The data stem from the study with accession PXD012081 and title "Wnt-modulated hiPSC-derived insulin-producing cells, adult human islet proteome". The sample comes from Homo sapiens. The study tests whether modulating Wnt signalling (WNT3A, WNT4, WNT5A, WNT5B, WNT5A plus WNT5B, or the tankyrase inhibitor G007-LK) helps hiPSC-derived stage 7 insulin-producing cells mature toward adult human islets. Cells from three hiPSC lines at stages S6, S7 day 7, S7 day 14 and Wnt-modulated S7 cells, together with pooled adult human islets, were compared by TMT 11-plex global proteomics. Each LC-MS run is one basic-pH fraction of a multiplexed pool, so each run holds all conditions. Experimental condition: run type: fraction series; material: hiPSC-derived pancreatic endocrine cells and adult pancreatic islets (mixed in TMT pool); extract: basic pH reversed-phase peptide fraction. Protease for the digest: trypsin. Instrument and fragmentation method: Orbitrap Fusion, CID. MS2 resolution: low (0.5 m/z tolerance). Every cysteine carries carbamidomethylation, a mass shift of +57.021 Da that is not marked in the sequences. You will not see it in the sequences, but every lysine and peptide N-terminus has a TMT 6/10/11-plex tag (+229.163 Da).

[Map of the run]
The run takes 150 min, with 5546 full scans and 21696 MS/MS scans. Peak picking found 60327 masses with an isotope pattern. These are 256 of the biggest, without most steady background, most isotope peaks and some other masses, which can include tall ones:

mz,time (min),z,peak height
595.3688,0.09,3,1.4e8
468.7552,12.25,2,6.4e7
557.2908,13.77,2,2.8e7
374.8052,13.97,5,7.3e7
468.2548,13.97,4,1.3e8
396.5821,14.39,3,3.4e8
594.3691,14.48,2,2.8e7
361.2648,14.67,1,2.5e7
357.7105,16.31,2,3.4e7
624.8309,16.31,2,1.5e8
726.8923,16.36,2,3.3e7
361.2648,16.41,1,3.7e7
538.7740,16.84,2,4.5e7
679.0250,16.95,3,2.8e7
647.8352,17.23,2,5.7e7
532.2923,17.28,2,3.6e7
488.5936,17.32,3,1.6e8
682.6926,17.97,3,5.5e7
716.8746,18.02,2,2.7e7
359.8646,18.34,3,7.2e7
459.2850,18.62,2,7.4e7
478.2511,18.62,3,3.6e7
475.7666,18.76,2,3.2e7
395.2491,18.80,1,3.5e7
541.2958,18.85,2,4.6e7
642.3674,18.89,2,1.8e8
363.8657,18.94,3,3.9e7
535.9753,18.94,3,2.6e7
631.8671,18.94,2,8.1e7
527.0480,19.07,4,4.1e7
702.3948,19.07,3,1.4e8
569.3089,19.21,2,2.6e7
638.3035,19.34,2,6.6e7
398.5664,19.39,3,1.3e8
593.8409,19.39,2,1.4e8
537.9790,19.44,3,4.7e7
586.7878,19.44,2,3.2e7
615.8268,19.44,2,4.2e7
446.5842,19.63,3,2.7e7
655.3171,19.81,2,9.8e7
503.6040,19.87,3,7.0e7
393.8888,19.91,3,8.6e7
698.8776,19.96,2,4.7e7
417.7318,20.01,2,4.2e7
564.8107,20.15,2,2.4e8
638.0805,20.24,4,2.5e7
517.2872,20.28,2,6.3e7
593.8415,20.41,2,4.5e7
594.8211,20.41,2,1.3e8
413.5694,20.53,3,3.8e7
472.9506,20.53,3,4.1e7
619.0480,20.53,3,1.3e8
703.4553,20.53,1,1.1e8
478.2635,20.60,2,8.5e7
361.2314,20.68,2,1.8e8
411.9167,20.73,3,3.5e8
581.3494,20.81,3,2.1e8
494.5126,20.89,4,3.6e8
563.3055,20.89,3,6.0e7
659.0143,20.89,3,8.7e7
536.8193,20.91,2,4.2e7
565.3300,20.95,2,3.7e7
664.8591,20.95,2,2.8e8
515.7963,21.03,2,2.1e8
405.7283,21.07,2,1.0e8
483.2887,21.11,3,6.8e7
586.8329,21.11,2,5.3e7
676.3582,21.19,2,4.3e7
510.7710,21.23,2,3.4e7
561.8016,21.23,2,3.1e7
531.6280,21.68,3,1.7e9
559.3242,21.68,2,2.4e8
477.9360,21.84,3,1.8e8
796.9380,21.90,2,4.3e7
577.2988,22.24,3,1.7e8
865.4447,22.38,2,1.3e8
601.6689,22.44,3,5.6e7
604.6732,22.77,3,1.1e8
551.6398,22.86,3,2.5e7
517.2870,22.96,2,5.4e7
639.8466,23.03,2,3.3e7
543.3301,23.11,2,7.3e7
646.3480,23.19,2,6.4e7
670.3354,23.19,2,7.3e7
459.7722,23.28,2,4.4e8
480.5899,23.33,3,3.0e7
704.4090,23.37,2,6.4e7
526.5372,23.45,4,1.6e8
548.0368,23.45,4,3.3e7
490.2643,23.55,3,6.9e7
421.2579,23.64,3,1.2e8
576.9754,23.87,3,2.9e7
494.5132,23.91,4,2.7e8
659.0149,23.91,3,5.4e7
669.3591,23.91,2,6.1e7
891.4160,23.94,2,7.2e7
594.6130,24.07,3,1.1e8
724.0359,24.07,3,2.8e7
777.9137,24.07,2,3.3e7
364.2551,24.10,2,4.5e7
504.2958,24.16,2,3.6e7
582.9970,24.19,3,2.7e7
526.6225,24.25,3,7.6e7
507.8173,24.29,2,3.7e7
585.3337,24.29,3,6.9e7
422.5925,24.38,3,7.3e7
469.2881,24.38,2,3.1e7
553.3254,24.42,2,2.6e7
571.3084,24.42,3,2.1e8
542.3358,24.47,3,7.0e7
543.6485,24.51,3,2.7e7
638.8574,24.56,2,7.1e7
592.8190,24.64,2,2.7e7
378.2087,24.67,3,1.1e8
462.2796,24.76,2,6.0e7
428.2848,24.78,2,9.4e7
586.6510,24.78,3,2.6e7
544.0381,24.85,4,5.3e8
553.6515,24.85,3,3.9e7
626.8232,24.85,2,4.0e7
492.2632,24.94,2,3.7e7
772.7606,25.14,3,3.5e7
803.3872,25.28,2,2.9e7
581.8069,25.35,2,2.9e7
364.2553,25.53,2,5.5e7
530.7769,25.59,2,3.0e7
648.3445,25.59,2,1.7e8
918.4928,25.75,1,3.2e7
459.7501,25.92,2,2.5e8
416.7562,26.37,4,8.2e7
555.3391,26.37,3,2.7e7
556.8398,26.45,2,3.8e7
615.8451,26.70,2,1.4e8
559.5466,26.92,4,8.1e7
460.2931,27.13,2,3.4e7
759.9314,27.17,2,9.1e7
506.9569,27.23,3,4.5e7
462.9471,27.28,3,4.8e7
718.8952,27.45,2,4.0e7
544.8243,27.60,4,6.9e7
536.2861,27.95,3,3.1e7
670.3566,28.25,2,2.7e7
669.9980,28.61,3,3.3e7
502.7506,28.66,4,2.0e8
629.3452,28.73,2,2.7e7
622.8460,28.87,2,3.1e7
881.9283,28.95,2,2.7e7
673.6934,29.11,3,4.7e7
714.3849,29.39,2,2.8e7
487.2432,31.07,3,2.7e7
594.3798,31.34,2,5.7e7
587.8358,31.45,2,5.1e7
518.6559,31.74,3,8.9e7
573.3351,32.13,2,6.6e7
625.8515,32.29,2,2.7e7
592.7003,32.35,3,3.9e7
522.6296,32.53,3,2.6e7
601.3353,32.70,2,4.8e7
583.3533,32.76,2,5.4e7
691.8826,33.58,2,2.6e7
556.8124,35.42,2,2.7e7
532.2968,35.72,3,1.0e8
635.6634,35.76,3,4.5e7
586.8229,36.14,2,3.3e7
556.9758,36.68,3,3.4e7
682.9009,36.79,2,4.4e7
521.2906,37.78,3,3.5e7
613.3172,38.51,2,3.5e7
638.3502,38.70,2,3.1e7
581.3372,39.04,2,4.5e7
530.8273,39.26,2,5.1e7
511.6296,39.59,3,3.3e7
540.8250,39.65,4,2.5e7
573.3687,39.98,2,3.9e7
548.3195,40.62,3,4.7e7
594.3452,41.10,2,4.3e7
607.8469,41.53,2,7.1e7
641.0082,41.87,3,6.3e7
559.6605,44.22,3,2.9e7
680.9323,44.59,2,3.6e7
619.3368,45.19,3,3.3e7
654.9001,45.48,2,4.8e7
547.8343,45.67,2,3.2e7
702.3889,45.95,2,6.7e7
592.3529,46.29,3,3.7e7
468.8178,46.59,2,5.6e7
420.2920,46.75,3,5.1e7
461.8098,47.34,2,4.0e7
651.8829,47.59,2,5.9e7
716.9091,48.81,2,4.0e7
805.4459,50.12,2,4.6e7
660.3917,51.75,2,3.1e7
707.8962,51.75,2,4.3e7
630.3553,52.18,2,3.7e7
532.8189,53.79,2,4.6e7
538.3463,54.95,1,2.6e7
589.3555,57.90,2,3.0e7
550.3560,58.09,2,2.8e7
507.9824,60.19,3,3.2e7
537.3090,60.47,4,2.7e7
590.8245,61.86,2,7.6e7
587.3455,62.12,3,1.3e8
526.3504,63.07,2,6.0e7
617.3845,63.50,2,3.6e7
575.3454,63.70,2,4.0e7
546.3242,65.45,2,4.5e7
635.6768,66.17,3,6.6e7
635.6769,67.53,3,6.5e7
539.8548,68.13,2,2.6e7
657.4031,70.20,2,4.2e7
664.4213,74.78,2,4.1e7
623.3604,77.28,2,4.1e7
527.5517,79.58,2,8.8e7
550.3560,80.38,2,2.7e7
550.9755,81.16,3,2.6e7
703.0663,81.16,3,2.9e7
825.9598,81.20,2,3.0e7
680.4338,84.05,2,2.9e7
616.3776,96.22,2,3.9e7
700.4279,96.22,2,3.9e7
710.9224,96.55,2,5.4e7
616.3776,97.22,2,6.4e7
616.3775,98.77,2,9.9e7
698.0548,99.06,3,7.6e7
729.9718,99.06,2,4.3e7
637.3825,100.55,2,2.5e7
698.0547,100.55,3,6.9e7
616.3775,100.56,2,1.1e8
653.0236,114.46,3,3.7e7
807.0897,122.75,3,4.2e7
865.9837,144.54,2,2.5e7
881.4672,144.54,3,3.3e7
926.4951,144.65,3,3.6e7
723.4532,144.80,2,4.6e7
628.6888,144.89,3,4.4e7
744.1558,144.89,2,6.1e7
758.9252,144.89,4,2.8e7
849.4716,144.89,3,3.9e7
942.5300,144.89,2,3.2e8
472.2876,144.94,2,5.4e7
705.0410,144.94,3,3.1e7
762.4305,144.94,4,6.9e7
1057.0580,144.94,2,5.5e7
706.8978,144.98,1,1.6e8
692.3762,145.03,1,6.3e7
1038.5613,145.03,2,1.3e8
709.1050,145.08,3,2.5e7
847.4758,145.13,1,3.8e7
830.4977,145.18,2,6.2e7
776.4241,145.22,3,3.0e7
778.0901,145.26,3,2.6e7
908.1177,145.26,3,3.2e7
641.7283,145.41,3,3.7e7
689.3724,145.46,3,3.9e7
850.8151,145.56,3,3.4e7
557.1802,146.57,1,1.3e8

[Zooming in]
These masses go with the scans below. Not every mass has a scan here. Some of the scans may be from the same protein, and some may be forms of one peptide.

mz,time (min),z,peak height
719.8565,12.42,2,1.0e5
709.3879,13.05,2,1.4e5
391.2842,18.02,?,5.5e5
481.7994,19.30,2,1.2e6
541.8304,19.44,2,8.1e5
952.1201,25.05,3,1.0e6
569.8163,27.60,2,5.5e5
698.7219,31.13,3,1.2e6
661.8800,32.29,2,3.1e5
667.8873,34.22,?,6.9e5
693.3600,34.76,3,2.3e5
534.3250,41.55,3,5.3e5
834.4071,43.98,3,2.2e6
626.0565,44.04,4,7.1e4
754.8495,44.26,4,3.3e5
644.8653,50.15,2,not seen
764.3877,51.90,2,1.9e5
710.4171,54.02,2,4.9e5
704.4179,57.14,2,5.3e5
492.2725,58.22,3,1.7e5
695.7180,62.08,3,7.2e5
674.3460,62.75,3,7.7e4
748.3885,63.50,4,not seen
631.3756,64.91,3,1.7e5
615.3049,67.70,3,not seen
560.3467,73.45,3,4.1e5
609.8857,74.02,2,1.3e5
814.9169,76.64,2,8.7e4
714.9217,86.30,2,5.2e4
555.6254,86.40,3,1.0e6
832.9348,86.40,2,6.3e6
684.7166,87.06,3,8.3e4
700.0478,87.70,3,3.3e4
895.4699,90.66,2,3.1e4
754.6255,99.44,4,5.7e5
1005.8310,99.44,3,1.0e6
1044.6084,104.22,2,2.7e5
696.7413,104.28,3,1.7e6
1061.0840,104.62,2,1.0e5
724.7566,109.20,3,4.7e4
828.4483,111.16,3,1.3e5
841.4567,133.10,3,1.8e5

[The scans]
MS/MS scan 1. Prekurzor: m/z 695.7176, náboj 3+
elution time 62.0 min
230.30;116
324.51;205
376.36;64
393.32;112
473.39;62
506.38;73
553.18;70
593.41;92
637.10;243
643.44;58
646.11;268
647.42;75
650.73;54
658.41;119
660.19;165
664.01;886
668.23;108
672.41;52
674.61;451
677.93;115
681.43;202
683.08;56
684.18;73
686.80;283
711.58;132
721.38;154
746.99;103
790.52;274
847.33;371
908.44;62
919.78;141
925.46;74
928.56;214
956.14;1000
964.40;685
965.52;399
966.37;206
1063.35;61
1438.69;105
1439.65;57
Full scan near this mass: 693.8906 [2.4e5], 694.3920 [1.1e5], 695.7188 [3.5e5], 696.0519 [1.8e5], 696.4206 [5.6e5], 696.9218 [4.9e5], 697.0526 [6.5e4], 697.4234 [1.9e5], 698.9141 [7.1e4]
Peaks accounted for: y3(2+) (324.51); b1 (393.32); b2 (506.38); b3 (593.41); y3 (647.42); y9(2+) (683.08); y10(2+) (711.58); b5 (721.38); y11(2+) (746.99); y12(2+) (790.52); y13(2+) (847.33); y5-NH3 (908.44); y5 (925.46); b13(2+) (956.14); b11 (1438.69); b11 13C (1439.65)
Likeliest peptide: YLSAGPTLQYDKDR (0.99)
From: Vang-like protein 1 (VANGL1, Q8TAA9)

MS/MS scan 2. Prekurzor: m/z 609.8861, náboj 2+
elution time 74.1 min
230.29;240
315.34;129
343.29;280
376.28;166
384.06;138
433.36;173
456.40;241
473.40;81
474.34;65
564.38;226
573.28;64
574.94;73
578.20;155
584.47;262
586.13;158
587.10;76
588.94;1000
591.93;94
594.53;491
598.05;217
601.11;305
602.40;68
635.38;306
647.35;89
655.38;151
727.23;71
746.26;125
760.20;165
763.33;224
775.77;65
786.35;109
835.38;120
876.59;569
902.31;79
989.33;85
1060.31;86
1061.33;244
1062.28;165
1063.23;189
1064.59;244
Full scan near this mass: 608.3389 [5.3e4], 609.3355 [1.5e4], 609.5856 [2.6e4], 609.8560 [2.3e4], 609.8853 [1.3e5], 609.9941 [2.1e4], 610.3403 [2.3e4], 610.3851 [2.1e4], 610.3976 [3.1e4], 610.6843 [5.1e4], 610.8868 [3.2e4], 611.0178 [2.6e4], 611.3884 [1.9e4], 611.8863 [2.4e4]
Peaks accounted for: a1 (315.34); b1 (343.29); y1 (376.28); y2 (433.36); b2 (456.40); y3 (564.38); b3 (584.47); precursor-H2O(2+) (601.11); y4 (635.38); b4 (655.38); y5 (763.33); y6 (876.59)
Likeliest peptide: ILQAMGK (0.99)
From: LIM domain-containing protein ajuba (AJUBA, Q96IF1)

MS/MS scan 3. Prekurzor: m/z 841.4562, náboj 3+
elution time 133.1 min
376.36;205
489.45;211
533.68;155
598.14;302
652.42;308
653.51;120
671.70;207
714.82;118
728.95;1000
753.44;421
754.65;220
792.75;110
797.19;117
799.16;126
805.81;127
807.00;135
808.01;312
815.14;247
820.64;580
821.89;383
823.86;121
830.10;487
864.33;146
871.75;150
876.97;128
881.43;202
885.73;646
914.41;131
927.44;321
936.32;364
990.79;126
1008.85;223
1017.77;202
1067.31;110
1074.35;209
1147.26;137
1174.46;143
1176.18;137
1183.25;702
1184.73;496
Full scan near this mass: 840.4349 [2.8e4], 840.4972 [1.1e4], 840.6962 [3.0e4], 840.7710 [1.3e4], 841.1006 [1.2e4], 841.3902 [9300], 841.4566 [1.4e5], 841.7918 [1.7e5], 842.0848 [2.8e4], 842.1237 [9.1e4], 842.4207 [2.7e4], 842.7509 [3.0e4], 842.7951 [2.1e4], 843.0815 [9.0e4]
Peaks accounted for: y1 (376.36); y2 (489.45); b6(2+) (598.14); y3 (652.42); y3 13C (653.51); b7(2+) (671.70); y4 (753.44); y5 (881.43); b10(2+) (885.73); b11(2+) (936.32); b12(2+) (1017.77); b13(2+) (1074.35)
Likeliest peptide: GYKEEEFNWQTYLK (0.99)
From: Lethal(3)malignant brain tumor-like protein 3 (L3MBTL3, Q96JM7)

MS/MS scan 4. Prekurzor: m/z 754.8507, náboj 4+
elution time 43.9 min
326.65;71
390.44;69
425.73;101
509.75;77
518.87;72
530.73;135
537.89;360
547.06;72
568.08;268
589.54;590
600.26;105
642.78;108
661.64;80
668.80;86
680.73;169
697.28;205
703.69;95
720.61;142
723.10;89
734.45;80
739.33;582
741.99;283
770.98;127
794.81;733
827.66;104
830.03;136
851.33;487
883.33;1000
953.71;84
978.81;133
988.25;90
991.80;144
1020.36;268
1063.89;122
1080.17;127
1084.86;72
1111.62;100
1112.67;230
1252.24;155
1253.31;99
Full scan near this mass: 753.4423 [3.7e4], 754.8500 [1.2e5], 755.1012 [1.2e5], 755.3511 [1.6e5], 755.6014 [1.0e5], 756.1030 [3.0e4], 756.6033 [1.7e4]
Peaks accounted for: b1 (390.44); y5(2+) (425.73); y3 (530.73); b8(2+) (547.06); y8(2+) (600.26); y14(3+) (642.78); y9(2+) (668.80); y16(3+) (680.73); y10(2+) (697.28); b11(2+) (739.33); y18(3+) (741.99); b4 (794.81); b19(3+) (830.03); y13(2+) (883.33); b6 (978.81); y15(2+) or b15(2+) (991.80); y16(2+) (1020.36); y17(2+) (1063.89); b17(2+) (1084.86)
Likeliest peptide: CFPCPSGGCPQM(+15.99)GHYADRYPGK (0.99)
From: Pancreatic triacylglycerol lipase (PNLIP, P16233)

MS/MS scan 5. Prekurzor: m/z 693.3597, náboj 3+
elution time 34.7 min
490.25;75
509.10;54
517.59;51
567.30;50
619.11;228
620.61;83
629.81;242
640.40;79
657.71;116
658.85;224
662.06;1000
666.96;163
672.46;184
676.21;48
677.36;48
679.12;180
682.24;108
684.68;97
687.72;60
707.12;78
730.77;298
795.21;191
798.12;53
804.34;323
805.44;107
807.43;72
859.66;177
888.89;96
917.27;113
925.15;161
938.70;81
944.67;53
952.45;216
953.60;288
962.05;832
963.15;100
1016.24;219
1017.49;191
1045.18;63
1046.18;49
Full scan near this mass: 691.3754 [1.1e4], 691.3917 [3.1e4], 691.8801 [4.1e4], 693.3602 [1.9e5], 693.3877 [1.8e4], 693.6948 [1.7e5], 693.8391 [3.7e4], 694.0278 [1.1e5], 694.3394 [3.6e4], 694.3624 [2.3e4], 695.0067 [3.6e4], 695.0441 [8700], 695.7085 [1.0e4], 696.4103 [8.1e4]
Peaks accounted for: b2 (490.25); b3 (619.11); y12(2+) (730.77); y13(2+) (795.21); b5 (804.34); b5 13C (805.44); y14(2+) (859.66); b13(2+) (888.89); b6 (917.27); b14(2+) (952.45)
Likeliest peptide: MEEANIQPNRVTYQR (0.99)
From: Leucine-rich PPR motif-containing protein, mitochondrial (LRPPRC, P42704)

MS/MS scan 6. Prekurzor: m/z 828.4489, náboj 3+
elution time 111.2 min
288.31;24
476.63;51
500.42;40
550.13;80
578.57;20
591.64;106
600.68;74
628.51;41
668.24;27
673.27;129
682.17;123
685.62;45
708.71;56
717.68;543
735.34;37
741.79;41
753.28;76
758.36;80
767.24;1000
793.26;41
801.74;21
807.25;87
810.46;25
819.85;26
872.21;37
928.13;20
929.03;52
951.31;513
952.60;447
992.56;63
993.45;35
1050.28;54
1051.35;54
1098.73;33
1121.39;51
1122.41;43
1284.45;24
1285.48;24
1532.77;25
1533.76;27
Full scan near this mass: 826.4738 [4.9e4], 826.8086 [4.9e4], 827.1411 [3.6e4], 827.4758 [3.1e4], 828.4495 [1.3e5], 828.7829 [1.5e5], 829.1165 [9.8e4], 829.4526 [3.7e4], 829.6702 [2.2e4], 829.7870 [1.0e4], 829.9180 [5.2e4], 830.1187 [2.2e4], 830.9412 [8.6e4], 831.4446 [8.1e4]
Peaks accounted for: y2 (288.31); y4 (500.42); b9-H2O(2+) or b9-NH3(2+) (591.64); b10-NH3(2+) or b10-H2O(2+) (673.27); b10(2+) (682.17); b11(2+) (717.68); b12(2+) (767.24); b13-NH3(2+) (807.25); b14(2+) (872.21); y8 (951.31); b7-H2O (952.60); b16(2+) (992.56); b12 (1532.77); b12 13C (1533.76)
Likeliest peptide: M(+15.99)QHSLAGQTYAVPLIQPDLR (0.90)
From: WAS protein family homolog 2 (WASH2P, Q6VEQ5) (or a close relative)

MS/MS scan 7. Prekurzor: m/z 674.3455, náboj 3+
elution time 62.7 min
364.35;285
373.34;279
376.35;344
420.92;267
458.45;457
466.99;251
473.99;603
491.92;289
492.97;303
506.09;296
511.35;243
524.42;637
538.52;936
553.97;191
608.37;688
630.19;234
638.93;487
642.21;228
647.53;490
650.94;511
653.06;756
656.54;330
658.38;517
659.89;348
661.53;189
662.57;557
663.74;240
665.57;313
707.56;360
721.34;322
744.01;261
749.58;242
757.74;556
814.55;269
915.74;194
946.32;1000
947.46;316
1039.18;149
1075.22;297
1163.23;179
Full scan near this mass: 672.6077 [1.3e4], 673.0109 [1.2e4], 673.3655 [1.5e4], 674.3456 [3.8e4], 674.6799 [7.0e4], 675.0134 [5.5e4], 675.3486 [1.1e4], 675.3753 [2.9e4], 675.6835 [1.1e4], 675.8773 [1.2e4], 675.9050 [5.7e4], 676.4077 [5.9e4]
Peaks accounted for: b5(2+) (373.34); b7(2+) (458.45); y9(2+) (473.99); b3 (511.35); b8(2+) (538.52); y10(2+) (553.97); y6 (608.37); y12(2+) (638.93); b10-NH3(2+) or b10-H2O(2+) (642.21); b10(2+) (650.94); b4 (658.38); b11(2+) (707.56); y7 (721.34); y9 (946.32); y9 13C (947.46)
Likeliest peptide: GSHFSLGCPQLGYAAAR (0.99)
From: Sphingosine kinase 2 (SPHK2, Q9NRA0)

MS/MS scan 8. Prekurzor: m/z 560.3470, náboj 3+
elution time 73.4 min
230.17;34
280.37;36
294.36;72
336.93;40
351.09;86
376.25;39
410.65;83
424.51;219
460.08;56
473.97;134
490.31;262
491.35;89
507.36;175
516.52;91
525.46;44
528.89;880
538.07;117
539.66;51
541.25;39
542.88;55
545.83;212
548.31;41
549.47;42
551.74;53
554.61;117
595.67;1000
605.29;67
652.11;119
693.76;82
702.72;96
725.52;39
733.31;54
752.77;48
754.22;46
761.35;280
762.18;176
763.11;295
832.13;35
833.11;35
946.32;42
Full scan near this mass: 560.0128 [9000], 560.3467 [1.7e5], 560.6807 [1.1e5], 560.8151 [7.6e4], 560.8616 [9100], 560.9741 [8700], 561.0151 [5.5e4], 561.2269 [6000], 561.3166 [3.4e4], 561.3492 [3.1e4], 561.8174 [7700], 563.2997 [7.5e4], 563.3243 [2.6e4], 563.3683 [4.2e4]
Peaks accounted for: b2(2+) (351.09); b3(2+) (424.51); b4(2+) (473.97); y4 (490.31); y4 13C (491.35); b5-H2O(2+) (528.89); b5(2+) or y9-H2O(2+) (538.07); precursor-H2O(3+) (554.61); b6(2+) (595.67); y5 (605.29); b7(2+) (652.11); b8-H2O(2+) or b8-NH3(2+) (693.76); b8(2+) (702.72); y6 (733.31)
Likeliest peptide: KLFVQDLTTR (0.99)
From: Kinesin heavy chain isoform 5C (KIF5C, O60282)

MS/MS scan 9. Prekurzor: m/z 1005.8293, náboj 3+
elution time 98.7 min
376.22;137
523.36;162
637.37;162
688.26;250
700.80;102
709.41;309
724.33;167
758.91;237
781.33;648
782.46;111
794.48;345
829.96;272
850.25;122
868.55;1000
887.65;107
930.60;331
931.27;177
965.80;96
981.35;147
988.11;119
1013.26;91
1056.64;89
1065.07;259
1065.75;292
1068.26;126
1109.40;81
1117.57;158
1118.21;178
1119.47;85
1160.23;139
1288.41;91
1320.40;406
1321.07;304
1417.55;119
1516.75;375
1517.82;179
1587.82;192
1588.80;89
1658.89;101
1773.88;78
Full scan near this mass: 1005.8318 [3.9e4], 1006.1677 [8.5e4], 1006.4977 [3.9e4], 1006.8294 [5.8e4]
Peaks accounted for: y1 (376.22); y2 (523.36); y3 (637.37); b4 (688.26); b10(2+) (709.41); y4 (724.33); b11(2+) (758.91); y5 (781.33); y5 13C (782.46); b12(2+) (794.48); b13(2+) (829.96); y6-H2O (850.25); y6 (868.55); b14(2+) (887.65); b15(2+) (930.60); y7 (981.35); b7 (1013.26); b18-H2O(2+) (1065.75); b19(2+) (1118.21); b9 (1288.41); b23(2+) (1320.40); b10 (1417.55); b11 (1516.75); b11 13C (1517.82); b12 (1587.82); b12 13C (1588.80); b13 (1658.89); b14 (1773.88)
Likeliest peptide: TNENPNNFQEVAADSSSISGSNFK (0.99)
From: Pancreatic triacylglycerol lipase (PNLIP, P16233)

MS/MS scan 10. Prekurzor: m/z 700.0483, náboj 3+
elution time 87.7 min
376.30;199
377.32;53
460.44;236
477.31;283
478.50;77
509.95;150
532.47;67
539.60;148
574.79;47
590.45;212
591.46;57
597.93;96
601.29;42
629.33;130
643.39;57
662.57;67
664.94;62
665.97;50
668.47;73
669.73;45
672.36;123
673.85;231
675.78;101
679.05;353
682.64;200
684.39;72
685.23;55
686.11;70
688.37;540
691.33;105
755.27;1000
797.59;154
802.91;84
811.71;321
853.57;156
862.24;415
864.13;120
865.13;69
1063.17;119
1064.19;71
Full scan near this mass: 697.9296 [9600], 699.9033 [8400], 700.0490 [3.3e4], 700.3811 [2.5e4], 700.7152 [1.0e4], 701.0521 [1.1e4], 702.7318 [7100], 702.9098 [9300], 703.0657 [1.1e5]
Peaks accounted for: y1 (376.30); y2-NH3 (460.44); y2 (477.31); y2 13C (478.50); y3 (590.45); y3 13C (591.46); b9(2+) (597.93); y4-H2O (643.39); b10(2+) (662.57); b12(2+) (755.27); b13(2+) (811.71); b14(2+) (862.24)
Likeliest peptide: M(+15.99)M(+15.99)QLVSSGVENALTK (0.90)
From: Perilipin-2 (PLIN2, Q99541)

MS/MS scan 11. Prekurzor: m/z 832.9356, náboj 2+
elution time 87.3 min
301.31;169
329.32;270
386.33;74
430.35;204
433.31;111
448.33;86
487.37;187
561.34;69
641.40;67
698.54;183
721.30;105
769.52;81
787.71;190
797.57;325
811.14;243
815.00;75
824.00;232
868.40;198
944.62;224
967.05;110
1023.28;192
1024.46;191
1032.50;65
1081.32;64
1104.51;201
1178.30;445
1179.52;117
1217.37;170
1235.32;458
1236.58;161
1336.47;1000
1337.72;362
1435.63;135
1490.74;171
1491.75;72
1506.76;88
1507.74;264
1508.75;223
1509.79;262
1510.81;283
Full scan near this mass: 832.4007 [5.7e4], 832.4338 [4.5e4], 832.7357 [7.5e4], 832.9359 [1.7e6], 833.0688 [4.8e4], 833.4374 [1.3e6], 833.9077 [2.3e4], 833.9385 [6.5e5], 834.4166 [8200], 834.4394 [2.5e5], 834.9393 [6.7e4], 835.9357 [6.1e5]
Peaks accounted for: a1 (301.31); b1 (329.32); b2 (430.35); y4 (448.33); b3 (487.37); y5 (561.34); b5 (641.40); b6 (698.54); y6 (721.30); a7 (769.52); b7 (797.57); precursor-H2O(2+) (824.00); y7 (868.40); b8 (944.62); y10 (1081.32); b9 (1104.51); y11 (1178.30); y12 (1235.32); y13 (1336.47); b13 (1490.74); b13 13C (1491.75)
Likeliest peptide: VTGPGGVFCIGSER (0.99)
From: Protein lin-28 homolog A (LIN28A, Q9H9Z2)

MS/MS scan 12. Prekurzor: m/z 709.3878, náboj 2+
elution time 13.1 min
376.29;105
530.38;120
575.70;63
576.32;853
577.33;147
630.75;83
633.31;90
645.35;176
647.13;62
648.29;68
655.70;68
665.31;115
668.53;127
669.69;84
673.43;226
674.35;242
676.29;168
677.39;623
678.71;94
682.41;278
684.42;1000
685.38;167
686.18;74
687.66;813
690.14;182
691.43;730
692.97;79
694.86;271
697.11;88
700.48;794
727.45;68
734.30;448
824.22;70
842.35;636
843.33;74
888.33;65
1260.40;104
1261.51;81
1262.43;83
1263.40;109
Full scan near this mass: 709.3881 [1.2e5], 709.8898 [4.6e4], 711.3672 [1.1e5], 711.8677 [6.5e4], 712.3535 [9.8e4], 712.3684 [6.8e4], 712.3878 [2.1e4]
Peaks accounted for: y1 (376.29); y3 (530.38); b4 (576.32); b4 13C (577.33); b5 (633.31); y5 (684.42); y5 13C (685.38); precursor-H2O(2+) (700.48); b6 (734.30); y7 (842.35); y7 13C (843.33); b8 (888.33)
Likeliest peptide: SGSDGTPGPGK (0.99)
From: LIM domain-containing protein ajuba (AJUBA, Q96IF1)

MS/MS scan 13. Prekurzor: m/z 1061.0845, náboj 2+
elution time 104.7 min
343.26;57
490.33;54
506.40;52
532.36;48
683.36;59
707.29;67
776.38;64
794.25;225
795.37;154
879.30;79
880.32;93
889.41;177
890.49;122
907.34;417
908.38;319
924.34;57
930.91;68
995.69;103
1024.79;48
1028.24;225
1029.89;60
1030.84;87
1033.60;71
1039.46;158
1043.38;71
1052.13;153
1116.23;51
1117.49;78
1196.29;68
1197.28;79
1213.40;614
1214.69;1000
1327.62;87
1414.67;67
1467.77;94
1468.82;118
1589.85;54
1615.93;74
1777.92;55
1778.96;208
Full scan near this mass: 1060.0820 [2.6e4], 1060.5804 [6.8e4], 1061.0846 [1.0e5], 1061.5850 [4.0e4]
Peaks accounted for: b1 (343.26); b2 (506.40); b4 (707.29); b5-H2O (776.38); b5 (794.25); a6 (879.30); y18-H2O(2+) (880.32); b6-H2O or y18(2+) (889.41); b6 (907.34); y13 (1213.40); y18 (1777.92)
Likeliest peptide: IYSNSLPPSAAVAASSSLR with an M+1 precursor (0.90)
From: Inner nuclear membrane protein Man1 (LEMD3, Q9Y2U8)

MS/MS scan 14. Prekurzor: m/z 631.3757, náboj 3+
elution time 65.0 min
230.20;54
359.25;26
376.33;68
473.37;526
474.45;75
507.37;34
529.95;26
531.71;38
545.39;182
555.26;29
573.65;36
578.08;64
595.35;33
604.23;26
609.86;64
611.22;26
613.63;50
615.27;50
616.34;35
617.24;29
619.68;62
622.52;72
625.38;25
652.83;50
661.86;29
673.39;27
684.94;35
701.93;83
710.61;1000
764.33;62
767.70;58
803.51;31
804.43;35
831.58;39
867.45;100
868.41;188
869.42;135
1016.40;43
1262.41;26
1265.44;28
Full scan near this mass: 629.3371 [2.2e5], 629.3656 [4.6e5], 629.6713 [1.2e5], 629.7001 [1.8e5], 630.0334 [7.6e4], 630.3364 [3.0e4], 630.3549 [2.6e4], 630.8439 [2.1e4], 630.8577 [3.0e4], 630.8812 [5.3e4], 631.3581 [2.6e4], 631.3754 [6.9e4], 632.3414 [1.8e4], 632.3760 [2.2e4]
Peaks accounted for: y1 (376.33); y2 (473.37); y5(2+) (529.95); y6(2+) (573.65); b8(2+) (652.83); y8(2+) (673.39); b9(2+) (710.61); y10(2+) (767.70)
Likeliest peptide: EMGSLSIKDPK (0.99)
From: Serine/threonine-protein kinase 10 (STK10, O94804)

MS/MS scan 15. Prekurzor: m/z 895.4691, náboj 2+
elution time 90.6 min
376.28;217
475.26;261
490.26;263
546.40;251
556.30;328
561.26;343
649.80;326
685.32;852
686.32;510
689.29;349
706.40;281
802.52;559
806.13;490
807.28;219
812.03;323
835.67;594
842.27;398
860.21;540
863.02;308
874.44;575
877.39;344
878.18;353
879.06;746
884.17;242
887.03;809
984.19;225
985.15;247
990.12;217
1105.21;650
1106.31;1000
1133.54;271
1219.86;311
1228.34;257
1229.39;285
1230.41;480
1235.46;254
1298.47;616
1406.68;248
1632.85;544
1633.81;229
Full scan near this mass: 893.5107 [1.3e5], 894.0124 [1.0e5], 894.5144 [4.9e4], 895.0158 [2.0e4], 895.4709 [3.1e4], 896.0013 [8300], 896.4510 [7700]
Peaks accounted for: y5 (556.30); y6 (685.32); b6 (877.39)
Likeliest peptide: GYINEAIDEGNPLR (0.55)
From: Ras GTPase-activating-like protein IQGAP2 (IQGAP2, Q13576), if the peptide is right

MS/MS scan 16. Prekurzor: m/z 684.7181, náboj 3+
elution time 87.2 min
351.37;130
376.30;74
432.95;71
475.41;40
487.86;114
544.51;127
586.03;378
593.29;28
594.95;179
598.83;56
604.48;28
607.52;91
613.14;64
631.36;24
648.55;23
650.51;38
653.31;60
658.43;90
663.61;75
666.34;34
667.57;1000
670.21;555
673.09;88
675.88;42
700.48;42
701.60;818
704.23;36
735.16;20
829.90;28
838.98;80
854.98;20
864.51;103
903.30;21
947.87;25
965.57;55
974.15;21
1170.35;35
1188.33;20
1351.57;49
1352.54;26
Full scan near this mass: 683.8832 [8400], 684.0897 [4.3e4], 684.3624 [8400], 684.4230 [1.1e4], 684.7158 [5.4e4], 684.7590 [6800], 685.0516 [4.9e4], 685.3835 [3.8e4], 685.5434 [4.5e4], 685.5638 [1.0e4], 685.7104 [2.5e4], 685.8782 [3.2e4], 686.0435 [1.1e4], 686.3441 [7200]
Peaks accounted for: y4(2+) (351.37); y1 (376.30); y5(2+) (432.95); y2 (475.41); b7(2+) (487.86); b8(2+) (544.51); b9-H2O(2+) (586.03); b9(2+) (594.95); y3 (604.48); b10-H2O(2+) (667.57); y4 (701.60); b13-H2O(2+) (829.90); b13(2+) (838.98); y5 (864.51); y6 (965.57); b10 (1351.57); b10 13C (1352.54)
Likeliest peptide: DVTTEQALTYPEVK (0.90)
From: Ras GTPase-activating-like protein IQGAP2 (IQGAP2, Q13576)

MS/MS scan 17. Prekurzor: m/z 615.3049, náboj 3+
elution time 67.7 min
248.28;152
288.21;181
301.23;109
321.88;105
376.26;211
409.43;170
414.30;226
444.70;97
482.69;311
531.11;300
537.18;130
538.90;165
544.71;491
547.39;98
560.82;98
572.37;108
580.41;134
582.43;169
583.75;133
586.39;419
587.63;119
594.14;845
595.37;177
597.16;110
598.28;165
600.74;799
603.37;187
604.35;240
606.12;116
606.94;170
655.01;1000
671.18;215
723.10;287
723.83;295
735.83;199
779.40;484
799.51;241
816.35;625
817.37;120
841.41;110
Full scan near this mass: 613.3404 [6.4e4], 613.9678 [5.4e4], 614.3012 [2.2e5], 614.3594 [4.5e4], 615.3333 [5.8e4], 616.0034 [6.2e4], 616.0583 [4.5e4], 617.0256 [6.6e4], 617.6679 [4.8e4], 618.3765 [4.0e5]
Peaks accounted for: b5(2+) (409.43); b6(2+) (444.70); b8(2+) (531.11); y5 (671.18)
Likeliest peptide: HM(+15.99)GVM(+15.99)AGDIYSVFR (0.45)
From: Perilipin-2 (PLIN2, Q99541), if the peptide is right

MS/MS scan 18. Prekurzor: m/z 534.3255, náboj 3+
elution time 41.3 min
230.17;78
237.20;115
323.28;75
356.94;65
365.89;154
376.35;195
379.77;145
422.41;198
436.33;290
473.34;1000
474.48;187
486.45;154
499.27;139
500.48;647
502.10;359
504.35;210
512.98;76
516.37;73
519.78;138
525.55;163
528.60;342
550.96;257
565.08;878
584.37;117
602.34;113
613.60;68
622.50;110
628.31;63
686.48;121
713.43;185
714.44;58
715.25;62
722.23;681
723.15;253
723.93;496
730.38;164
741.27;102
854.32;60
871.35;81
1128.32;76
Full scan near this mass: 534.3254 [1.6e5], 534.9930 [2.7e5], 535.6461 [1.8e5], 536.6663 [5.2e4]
Peaks accounted for: y2(2+) (237.20); b3(2+) (323.28); y4-H2O(2+) (356.94); y4(2+) (365.89); y1 (376.35); b4(2+) (379.77); y5(2+) (422.41); b5(2+) (436.33); y2 (473.34); y2 13C (474.48); b6(2+) (500.48); precursor-H2O(3+) (528.60); b7(2+) (565.08); y3-H2O (584.37); y3 (602.34); b8(2+) (613.60); b3-NH3 (628.31); y4-NH3 (713.43); y4-NH3 13C (714.44); y4 (730.38); b5 (871.35)
Likeliest peptide: RVCLIQEPK (0.99)
From: SURP and G-patch domain-containing protein 2 (SUGP2, Q8IX01)

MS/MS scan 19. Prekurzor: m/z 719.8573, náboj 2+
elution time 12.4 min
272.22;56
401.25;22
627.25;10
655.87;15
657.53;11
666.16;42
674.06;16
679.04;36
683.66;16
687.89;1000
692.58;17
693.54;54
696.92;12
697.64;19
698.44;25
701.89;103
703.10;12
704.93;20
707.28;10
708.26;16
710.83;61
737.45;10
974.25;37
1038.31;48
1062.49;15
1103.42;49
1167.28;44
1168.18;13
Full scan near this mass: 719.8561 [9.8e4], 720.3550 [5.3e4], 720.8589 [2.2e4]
Peaks accounted for: y2 (272.22); y3 (401.25); y6 (687.89); precursor-H2O(2+) (710.83); b8 (1038.31); b9 (1167.28); b9 13C (1168.18)
Likeliest peptide: M(+15.99)VSTSATDEPR (0.90)
From: Patatin-like phospholipase domain-containing protein 6 (PNPLA6, Q8IY17)

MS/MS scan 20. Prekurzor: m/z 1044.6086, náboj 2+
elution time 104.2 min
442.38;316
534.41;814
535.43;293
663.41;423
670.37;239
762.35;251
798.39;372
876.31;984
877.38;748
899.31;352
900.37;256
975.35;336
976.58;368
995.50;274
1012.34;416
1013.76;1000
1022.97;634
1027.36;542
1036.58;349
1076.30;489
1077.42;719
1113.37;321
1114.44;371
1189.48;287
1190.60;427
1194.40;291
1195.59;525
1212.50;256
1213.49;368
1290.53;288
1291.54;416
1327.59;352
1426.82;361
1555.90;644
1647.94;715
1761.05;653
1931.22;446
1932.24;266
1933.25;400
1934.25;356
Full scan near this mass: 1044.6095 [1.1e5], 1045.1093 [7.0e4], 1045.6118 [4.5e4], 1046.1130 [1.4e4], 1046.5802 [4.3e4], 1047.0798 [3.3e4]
Peaks accounted for: b2 (442.38); y3 (534.41); y3 13C (535.43); y4 (663.41); b5 (670.37); y5 (762.35); b6 (798.39); y6 (876.31); b7 (899.31); b7 13C (900.37); y7 (975.35); b8-NH3 (995.50); b8 (1012.34); y8 (1076.30); b9 (1113.37); y9 (1189.48); b10-H2O (1194.40); b10 (1212.50); y10 (1290.53)
Likeliest peptide: VLGGNQTLTVNVEGTK (0.99)
From: Nucleoporin p54 (NUP54, Q7Z3B4)

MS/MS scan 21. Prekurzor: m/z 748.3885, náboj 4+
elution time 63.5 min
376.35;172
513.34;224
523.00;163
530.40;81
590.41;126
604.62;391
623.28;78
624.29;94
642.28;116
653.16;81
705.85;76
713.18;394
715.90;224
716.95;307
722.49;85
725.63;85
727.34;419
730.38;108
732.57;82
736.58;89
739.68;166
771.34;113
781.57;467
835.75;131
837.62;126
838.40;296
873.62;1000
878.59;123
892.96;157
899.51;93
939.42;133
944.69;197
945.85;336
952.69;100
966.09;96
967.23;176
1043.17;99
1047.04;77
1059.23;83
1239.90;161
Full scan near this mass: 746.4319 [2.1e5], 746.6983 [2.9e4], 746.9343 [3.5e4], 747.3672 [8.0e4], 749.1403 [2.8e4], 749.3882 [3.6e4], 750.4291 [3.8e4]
Peaks accounted for: y1 (376.35); y2 (513.34); b5(2+) (523.00); y6(2+) or a3 (530.40); b6(2+) (604.62); y7(2+) (623.28); y3-H2O (624.29); y3 (642.28); b7(2+) (653.16); b9(2+) (716.95); y4 (771.34); b10(2+) (781.57); y17(3+) or y12-NH3(2+) (835.75); b11(2+) (838.40); b12(2+) (873.62); y18(3+) (878.59); y5 (899.51); y6 (1059.23); b17(2+) (1239.90)
Likeliest peptide: QEAEKYPGAELAWCQEEHK (0.99)
From: 2-oxoglutarate dehydrogenase-like, mitochondrial (OGDHL, Q9ULD0)

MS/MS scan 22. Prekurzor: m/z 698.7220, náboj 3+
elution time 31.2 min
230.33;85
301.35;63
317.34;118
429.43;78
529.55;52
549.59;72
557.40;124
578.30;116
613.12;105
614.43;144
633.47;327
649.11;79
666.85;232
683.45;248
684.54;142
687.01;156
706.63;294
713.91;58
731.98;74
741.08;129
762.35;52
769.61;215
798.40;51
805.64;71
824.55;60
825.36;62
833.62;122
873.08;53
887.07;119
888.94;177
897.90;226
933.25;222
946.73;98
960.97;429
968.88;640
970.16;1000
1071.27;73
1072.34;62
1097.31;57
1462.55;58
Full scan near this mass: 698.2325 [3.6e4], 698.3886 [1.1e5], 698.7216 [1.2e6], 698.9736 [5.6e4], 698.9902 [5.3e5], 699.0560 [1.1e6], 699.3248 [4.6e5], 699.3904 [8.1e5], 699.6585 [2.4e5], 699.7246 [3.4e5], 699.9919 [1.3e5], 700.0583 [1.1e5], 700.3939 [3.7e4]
Peaks accounted for: b1 (301.35); b2 (429.43); a3 (529.55); y7(2+) (549.59); b3 (557.40); b4 (614.43); y9(2+) (649.11); y5 (683.45); y5 13C (684.54); b10(2+) (706.63); y11-H2O(2+) (731.98); y11(2+) (741.08); y12(2+) (769.61); b6 (798.40); b12(2+) (805.64); y13-H2O(2+) (824.55); y13(2+) (833.62); b13(2+) (887.07); y14-H2O(2+) or y14-NH3(2+) (888.94); y14(2+) (897.90); b14(2+) (960.97)
Likeliest peptide: AQQGPSAQGKPTYFR (0.99)
From: Protein lin-28 homolog A (LIN28A, Q9H9Z2)

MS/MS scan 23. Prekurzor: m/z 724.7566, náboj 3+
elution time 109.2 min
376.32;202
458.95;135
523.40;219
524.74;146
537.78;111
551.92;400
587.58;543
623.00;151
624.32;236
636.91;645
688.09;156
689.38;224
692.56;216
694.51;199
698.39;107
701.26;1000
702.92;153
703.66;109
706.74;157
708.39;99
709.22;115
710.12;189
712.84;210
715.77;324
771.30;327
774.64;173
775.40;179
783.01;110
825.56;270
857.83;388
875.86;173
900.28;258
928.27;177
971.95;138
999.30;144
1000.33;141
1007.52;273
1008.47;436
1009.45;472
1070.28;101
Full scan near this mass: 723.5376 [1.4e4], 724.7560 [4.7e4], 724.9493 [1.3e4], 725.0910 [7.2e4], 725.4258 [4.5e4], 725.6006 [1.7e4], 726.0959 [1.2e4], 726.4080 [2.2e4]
Peaks accounted for: y1 (376.32); b4(2+) (458.95); y2 (523.40); b6(2+) (551.92); b7(2+) (587.58); y3 (624.32); b8(2+) (636.91); b9(2+) (701.26); y4 (771.30); b10(2+) (775.40); b11(2+) (825.56); y5 (900.28)
Likeliest peptide: SLKEGEAVEFTFK (0.99)
From: Protein lin-28 homolog A (LIN28A, Q9H9Z2)

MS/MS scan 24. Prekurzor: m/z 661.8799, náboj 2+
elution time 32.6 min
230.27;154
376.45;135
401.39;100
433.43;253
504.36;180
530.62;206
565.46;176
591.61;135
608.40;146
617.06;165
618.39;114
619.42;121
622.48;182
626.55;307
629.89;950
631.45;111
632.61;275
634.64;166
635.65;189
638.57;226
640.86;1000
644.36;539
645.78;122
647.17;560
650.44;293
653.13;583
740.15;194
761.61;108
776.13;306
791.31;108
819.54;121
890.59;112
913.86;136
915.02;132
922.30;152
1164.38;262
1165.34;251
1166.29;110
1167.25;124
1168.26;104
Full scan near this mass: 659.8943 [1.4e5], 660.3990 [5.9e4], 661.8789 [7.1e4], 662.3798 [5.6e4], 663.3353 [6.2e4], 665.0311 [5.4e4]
Peaks accounted for: b3 (401.39); y2 (433.43); y3 (504.36); b5 (619.42); precursor-H2O(2+) (653.13); y6 (791.31); b7 (819.54); b8 (890.59); y7 (922.30)
Likeliest peptide: GGGMSSLAGK (0.99)
From: E3 ubiquitin-protein ligase DTX3L (DTX3L, Q8TDB6)

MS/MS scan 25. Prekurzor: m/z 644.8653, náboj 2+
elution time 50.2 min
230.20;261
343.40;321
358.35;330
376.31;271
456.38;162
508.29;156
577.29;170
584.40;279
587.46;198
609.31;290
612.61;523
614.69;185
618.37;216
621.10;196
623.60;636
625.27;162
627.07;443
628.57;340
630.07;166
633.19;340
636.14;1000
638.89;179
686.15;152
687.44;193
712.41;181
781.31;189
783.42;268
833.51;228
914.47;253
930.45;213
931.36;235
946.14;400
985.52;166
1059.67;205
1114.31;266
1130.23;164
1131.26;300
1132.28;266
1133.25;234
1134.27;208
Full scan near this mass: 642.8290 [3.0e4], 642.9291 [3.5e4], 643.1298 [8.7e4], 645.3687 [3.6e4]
Peaks accounted for: b1 (343.40); b2 (456.38); y5 (577.29); b3 (584.40); precursor-H2O(2+) (636.14); b4 (712.41); b5 (783.42); y7 (833.51); b6 (914.47); y8 (946.14); b7 (985.52); b8 (1114.31)
Likeliest peptide: LLQQAMAER (0.99)
From: Pleckstrin homology-like domain family B member 3 (PHLDB3, Q6NSJ2)

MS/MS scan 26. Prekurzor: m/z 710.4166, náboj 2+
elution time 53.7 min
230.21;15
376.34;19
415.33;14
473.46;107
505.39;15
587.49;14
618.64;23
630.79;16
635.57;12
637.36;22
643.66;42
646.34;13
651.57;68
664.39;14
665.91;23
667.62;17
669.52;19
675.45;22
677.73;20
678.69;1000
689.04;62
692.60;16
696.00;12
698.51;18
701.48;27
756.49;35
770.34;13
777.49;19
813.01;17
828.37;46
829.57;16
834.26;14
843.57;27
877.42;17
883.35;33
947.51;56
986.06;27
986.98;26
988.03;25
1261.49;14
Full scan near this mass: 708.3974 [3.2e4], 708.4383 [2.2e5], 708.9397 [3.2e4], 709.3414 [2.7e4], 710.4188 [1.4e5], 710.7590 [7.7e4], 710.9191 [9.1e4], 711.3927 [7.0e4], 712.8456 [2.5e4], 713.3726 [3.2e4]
Peaks accounted for: y1 (376.34); y2 (473.46); y4 (643.66); b4 (664.39); precursor-H2O(2+) (701.48); y5 (756.49); b5 (777.49); y6 (843.57); b7 (947.51)
Likeliest peptide: AM(+15.99)ESIGLPK (0.90)
From: Ras GTPase-activating-like protein IQGAP2 (IQGAP2, Q13576)

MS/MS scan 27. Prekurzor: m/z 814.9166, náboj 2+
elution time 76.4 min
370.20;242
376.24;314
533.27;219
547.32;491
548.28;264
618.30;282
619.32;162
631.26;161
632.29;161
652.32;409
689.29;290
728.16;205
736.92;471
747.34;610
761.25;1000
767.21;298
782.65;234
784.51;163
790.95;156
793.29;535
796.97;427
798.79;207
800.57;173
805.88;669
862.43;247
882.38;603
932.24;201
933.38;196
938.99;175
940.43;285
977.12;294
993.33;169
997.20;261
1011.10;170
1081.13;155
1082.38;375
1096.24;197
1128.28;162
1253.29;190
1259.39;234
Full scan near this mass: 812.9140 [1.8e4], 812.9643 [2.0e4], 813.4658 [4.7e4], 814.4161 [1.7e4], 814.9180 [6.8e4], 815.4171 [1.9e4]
Peaks accounted for: b2-H2O (370.20); y1 (376.24); b4 (632.29); y3 (652.32); b5 (747.34); y4 (767.21); precursor-H2O(2+) (805.88); b6 (862.43); y5 (882.38)
Likeliest peptide: ASLMN(+0.98)DDFEK (0.99)
From: Protein kinase C and casein kinase substrate in neurons protein 2 (PACSIN2, Q9UNF0)

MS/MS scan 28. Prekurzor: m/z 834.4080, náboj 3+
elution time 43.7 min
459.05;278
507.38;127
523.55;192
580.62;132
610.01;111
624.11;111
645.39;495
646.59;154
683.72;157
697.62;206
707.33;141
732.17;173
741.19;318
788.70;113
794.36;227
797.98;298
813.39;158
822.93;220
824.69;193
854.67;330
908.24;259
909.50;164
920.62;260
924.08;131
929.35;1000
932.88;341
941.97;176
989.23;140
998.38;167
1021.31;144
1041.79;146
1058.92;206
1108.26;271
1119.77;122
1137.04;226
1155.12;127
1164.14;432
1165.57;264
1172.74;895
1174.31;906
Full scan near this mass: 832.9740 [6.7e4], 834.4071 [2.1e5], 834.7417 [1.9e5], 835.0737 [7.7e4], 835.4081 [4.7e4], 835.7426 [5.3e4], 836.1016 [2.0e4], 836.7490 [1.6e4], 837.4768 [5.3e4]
Peaks accounted for: y5 (507.38); b5 (645.39); b5 13C (646.59); b11(2+) (697.62); y7 (707.33); b12(2+) (741.19); y8 (794.36); b14(2+) (854.67); y9 (908.24); y17(2+) (929.35); b17(2+) (998.38); y10 (1021.31); b18(2+) (1041.79); y20(2+) (1058.92); y21(2+) or y11 (1108.26); b21-H2O(2+) (1155.12); b21(2+) (1164.14)
Likeliest peptide: GVSGDRDENSFSLNSSISSSAR (0.99)
From: Microtubule-associated protein 2 (MAP2, P11137)

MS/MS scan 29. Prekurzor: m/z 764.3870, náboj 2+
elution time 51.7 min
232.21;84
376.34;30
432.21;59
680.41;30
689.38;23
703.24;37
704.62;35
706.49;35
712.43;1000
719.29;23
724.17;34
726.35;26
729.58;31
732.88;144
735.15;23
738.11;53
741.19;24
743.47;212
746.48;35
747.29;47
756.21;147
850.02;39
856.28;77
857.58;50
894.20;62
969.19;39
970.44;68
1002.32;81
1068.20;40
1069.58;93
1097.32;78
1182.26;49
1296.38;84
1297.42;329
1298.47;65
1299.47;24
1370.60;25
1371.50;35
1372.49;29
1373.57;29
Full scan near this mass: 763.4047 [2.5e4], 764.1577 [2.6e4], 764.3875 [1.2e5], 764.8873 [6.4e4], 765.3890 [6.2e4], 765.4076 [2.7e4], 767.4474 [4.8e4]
Peaks accounted for: -
Likeliest peptide: unidentified

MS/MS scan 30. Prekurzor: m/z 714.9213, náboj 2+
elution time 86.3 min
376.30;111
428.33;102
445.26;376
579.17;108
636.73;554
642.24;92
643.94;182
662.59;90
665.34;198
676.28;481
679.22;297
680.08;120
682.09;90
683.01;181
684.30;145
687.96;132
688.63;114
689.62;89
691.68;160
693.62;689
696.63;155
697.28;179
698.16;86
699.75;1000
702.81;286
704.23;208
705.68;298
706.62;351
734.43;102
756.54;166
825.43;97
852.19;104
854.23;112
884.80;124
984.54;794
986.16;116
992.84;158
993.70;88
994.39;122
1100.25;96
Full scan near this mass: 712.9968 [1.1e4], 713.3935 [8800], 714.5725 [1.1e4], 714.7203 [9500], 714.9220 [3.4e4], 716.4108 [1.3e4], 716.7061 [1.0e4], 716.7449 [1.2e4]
Peaks accounted for: b2 (428.33); y4 (445.26); b5 (756.54); b7 (984.54)
Likeliest peptide: VVTNLIDGVNR (0.90)
From: Katanin-interacting protein (KATNIP, O60303)

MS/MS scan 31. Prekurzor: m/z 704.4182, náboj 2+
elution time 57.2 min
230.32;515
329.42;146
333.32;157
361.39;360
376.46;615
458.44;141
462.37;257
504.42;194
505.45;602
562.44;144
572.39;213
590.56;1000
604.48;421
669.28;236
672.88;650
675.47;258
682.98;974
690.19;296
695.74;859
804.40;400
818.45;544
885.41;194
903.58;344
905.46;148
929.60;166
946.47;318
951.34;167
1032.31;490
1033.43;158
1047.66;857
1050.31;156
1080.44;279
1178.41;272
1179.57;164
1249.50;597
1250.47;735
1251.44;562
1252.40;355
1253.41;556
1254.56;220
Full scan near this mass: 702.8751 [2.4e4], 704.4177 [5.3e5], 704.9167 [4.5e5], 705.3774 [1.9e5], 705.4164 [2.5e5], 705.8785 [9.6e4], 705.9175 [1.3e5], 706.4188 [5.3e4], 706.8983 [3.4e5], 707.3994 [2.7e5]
Peaks accounted for: a1 (333.32); b1 (361.39); y1 (376.46); b2 (462.37); y2 (505.45); a3 (562.44); b3-H2O (572.39); b3 (590.56); y3 (604.48); a4 (675.47); precursor-H2O(2+) (695.74); b5 (804.40); y5 (818.45); b6-H2O (885.41); b6 (903.58); y6-NH3 (929.60); y6 (946.47); y7 (1047.66)
Likeliest peptide: MTQLTVEK (0.99)
From: NBAS subunit of NRZ tethering complex (NBAS, A2RRP1)

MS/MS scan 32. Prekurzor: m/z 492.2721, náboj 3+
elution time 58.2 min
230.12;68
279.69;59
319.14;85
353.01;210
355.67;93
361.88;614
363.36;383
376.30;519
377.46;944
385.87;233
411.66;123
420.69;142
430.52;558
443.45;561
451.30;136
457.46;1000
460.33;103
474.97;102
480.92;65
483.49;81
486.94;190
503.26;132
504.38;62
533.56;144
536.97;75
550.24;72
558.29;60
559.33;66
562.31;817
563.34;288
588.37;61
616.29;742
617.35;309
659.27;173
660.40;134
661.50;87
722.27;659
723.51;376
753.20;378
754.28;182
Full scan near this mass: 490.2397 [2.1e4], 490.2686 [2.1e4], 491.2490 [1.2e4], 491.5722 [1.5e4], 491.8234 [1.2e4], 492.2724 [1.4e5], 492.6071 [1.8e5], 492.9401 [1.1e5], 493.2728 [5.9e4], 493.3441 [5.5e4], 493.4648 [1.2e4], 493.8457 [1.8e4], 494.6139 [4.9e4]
Peaks accounted for: y3(2+) (361.88); y1 (376.30); b4(2+) (377.46); y4(2+) (430.52); b5(2+) (457.46); y5(2+) (486.94); b2 (503.26); b6(2+) (550.24); y2 (562.31); y2 13C (563.34); a3 (588.37); b3 (616.29); b3 13C (617.35); y3 (722.27)
Likeliest peptide: SWIHCWK (0.99)
From: Mitochondrial carrier homolog 1 (MTCH1, Q9NZJ7)

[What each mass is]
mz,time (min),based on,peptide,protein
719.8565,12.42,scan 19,M(+15.99)VSTSATDEPR,PNPLA6
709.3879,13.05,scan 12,SGSDGTPGPGK,AJUBA
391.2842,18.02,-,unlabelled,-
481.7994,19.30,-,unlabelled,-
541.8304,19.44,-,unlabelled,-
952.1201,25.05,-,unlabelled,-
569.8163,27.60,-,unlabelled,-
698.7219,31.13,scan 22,AQQGPSAQGKPTYFR,LIN28A
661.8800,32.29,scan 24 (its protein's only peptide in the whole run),GGGMSSLAGK,DTX3L (rests on one peptide)
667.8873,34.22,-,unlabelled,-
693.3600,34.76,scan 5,MEEANIQPNRVTYQR,LRPPRC
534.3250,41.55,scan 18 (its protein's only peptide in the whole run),RVCLIQEPK,SUGP2 (rests on one peptide)
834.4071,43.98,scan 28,GVSGDRDENSFSLNSSISSSAR,MAP2
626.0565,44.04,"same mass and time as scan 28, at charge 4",GVSGDRDENSFSLNSSISSSAR,MAP2
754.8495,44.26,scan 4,CFPCPSGGCPQM(+15.99)GHYADRYPGK,PNLIP
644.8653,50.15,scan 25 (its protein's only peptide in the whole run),LLQQAMAER,PHLDB3 (rests on one peptide)
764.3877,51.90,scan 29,unlabelled,-
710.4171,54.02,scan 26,AM(+15.99)ESIGLPK,IQGAP2
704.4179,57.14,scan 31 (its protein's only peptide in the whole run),MTQLTVEK,NBAS (rests on one peptide)
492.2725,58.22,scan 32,SWIHCWK,MTCH1
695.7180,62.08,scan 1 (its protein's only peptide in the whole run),YLSAGPTLQYDKDR,VANGL1 (rests on one peptide)
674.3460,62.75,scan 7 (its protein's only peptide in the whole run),GSHFSLGCPQLGYAAAR,SPHK2 (rests on one peptide)
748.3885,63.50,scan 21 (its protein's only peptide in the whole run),QEAEKYPGAELAWCQEEHK,OGDHL (rests on one peptide)
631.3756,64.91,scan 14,EMGSLSIKDPK,STK10
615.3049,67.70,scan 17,HM(+15.99)GVM(+15.99)AGDIYSVFR (only a guess),"PLIN2, if the peptide is right"
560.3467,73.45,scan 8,KLFVQDLTTR,KIF5C
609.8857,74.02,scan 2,ILQAMGK,AJUBA
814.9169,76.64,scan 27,ASLMN(+0.98)DDFEK,PACSIN2
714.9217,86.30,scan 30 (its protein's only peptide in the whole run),VVTNLIDGVNR,KATNIP (rests on one peptide)
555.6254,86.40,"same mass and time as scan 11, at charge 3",VTGPGGVFCIGSER,LIN28A
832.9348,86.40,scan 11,VTGPGGVFCIGSER,LIN28A
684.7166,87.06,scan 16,DVTTEQALTYPEVK,IQGAP2
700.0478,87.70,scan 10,M(+15.99)M(+15.99)QLVSSGVENALTK,PLIN2
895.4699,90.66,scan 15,GYINEAIDEGNPLR (uncertain),"IQGAP2, if the peptide is right"
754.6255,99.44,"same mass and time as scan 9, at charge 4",TNENPNNFQEVAADSSSISGSNFK,PNLIP
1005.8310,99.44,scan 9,TNENPNNFQEVAADSSSISGSNFK,PNLIP
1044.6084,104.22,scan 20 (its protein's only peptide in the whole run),VLGGNQTLTVNVEGTK,NUP54 (rests on one peptide)
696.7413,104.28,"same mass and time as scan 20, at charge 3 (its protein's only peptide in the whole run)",VLGGNQTLTVNVEGTK,NUP54 (rests on one peptide)
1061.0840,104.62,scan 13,IYSNSLPPSAAVAASSSLR with an M+1 precursor,LEMD3
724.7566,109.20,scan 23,SLKEGEAVEFTFK,LIN28A
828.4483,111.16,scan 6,M(+15.99)QHSLAGQTYAVPLIQPDLR,WASH2P (or a close relative)
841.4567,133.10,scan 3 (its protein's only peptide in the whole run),GYKEEEFNWQTYLK,L3MBTL3 (rests on one peptide)

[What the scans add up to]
- Scans 2 and 12: 2 peptides of LIM domain-containing protein ajuba (AJUBA, Q96IF1). These scans cover residues 25-35 and 414-420 of its 538 residues.
- Scans 4 and 9: 2 peptides of Pancreatic triacylglycerol lipase (PNLIP, P16233). These scans cover residues 59-82 and 313-334 of its 465 residues.
- Scans 11, 22 and 23: 3 peptides of Protein lin-28 homolog A (LIN28A, Q9H9Z2). These scans cover residues 86-98, 109-122 and 178-192 of its 209 residues.
- Scans 16 and 26: 2 peptides of Ras GTPase-activating-like protein IQGAP2 (IQGAP2, Q13576). These scans cover residues 119-127 and 1028-1041 of its 1575 residues. Scan 15 may belong here too.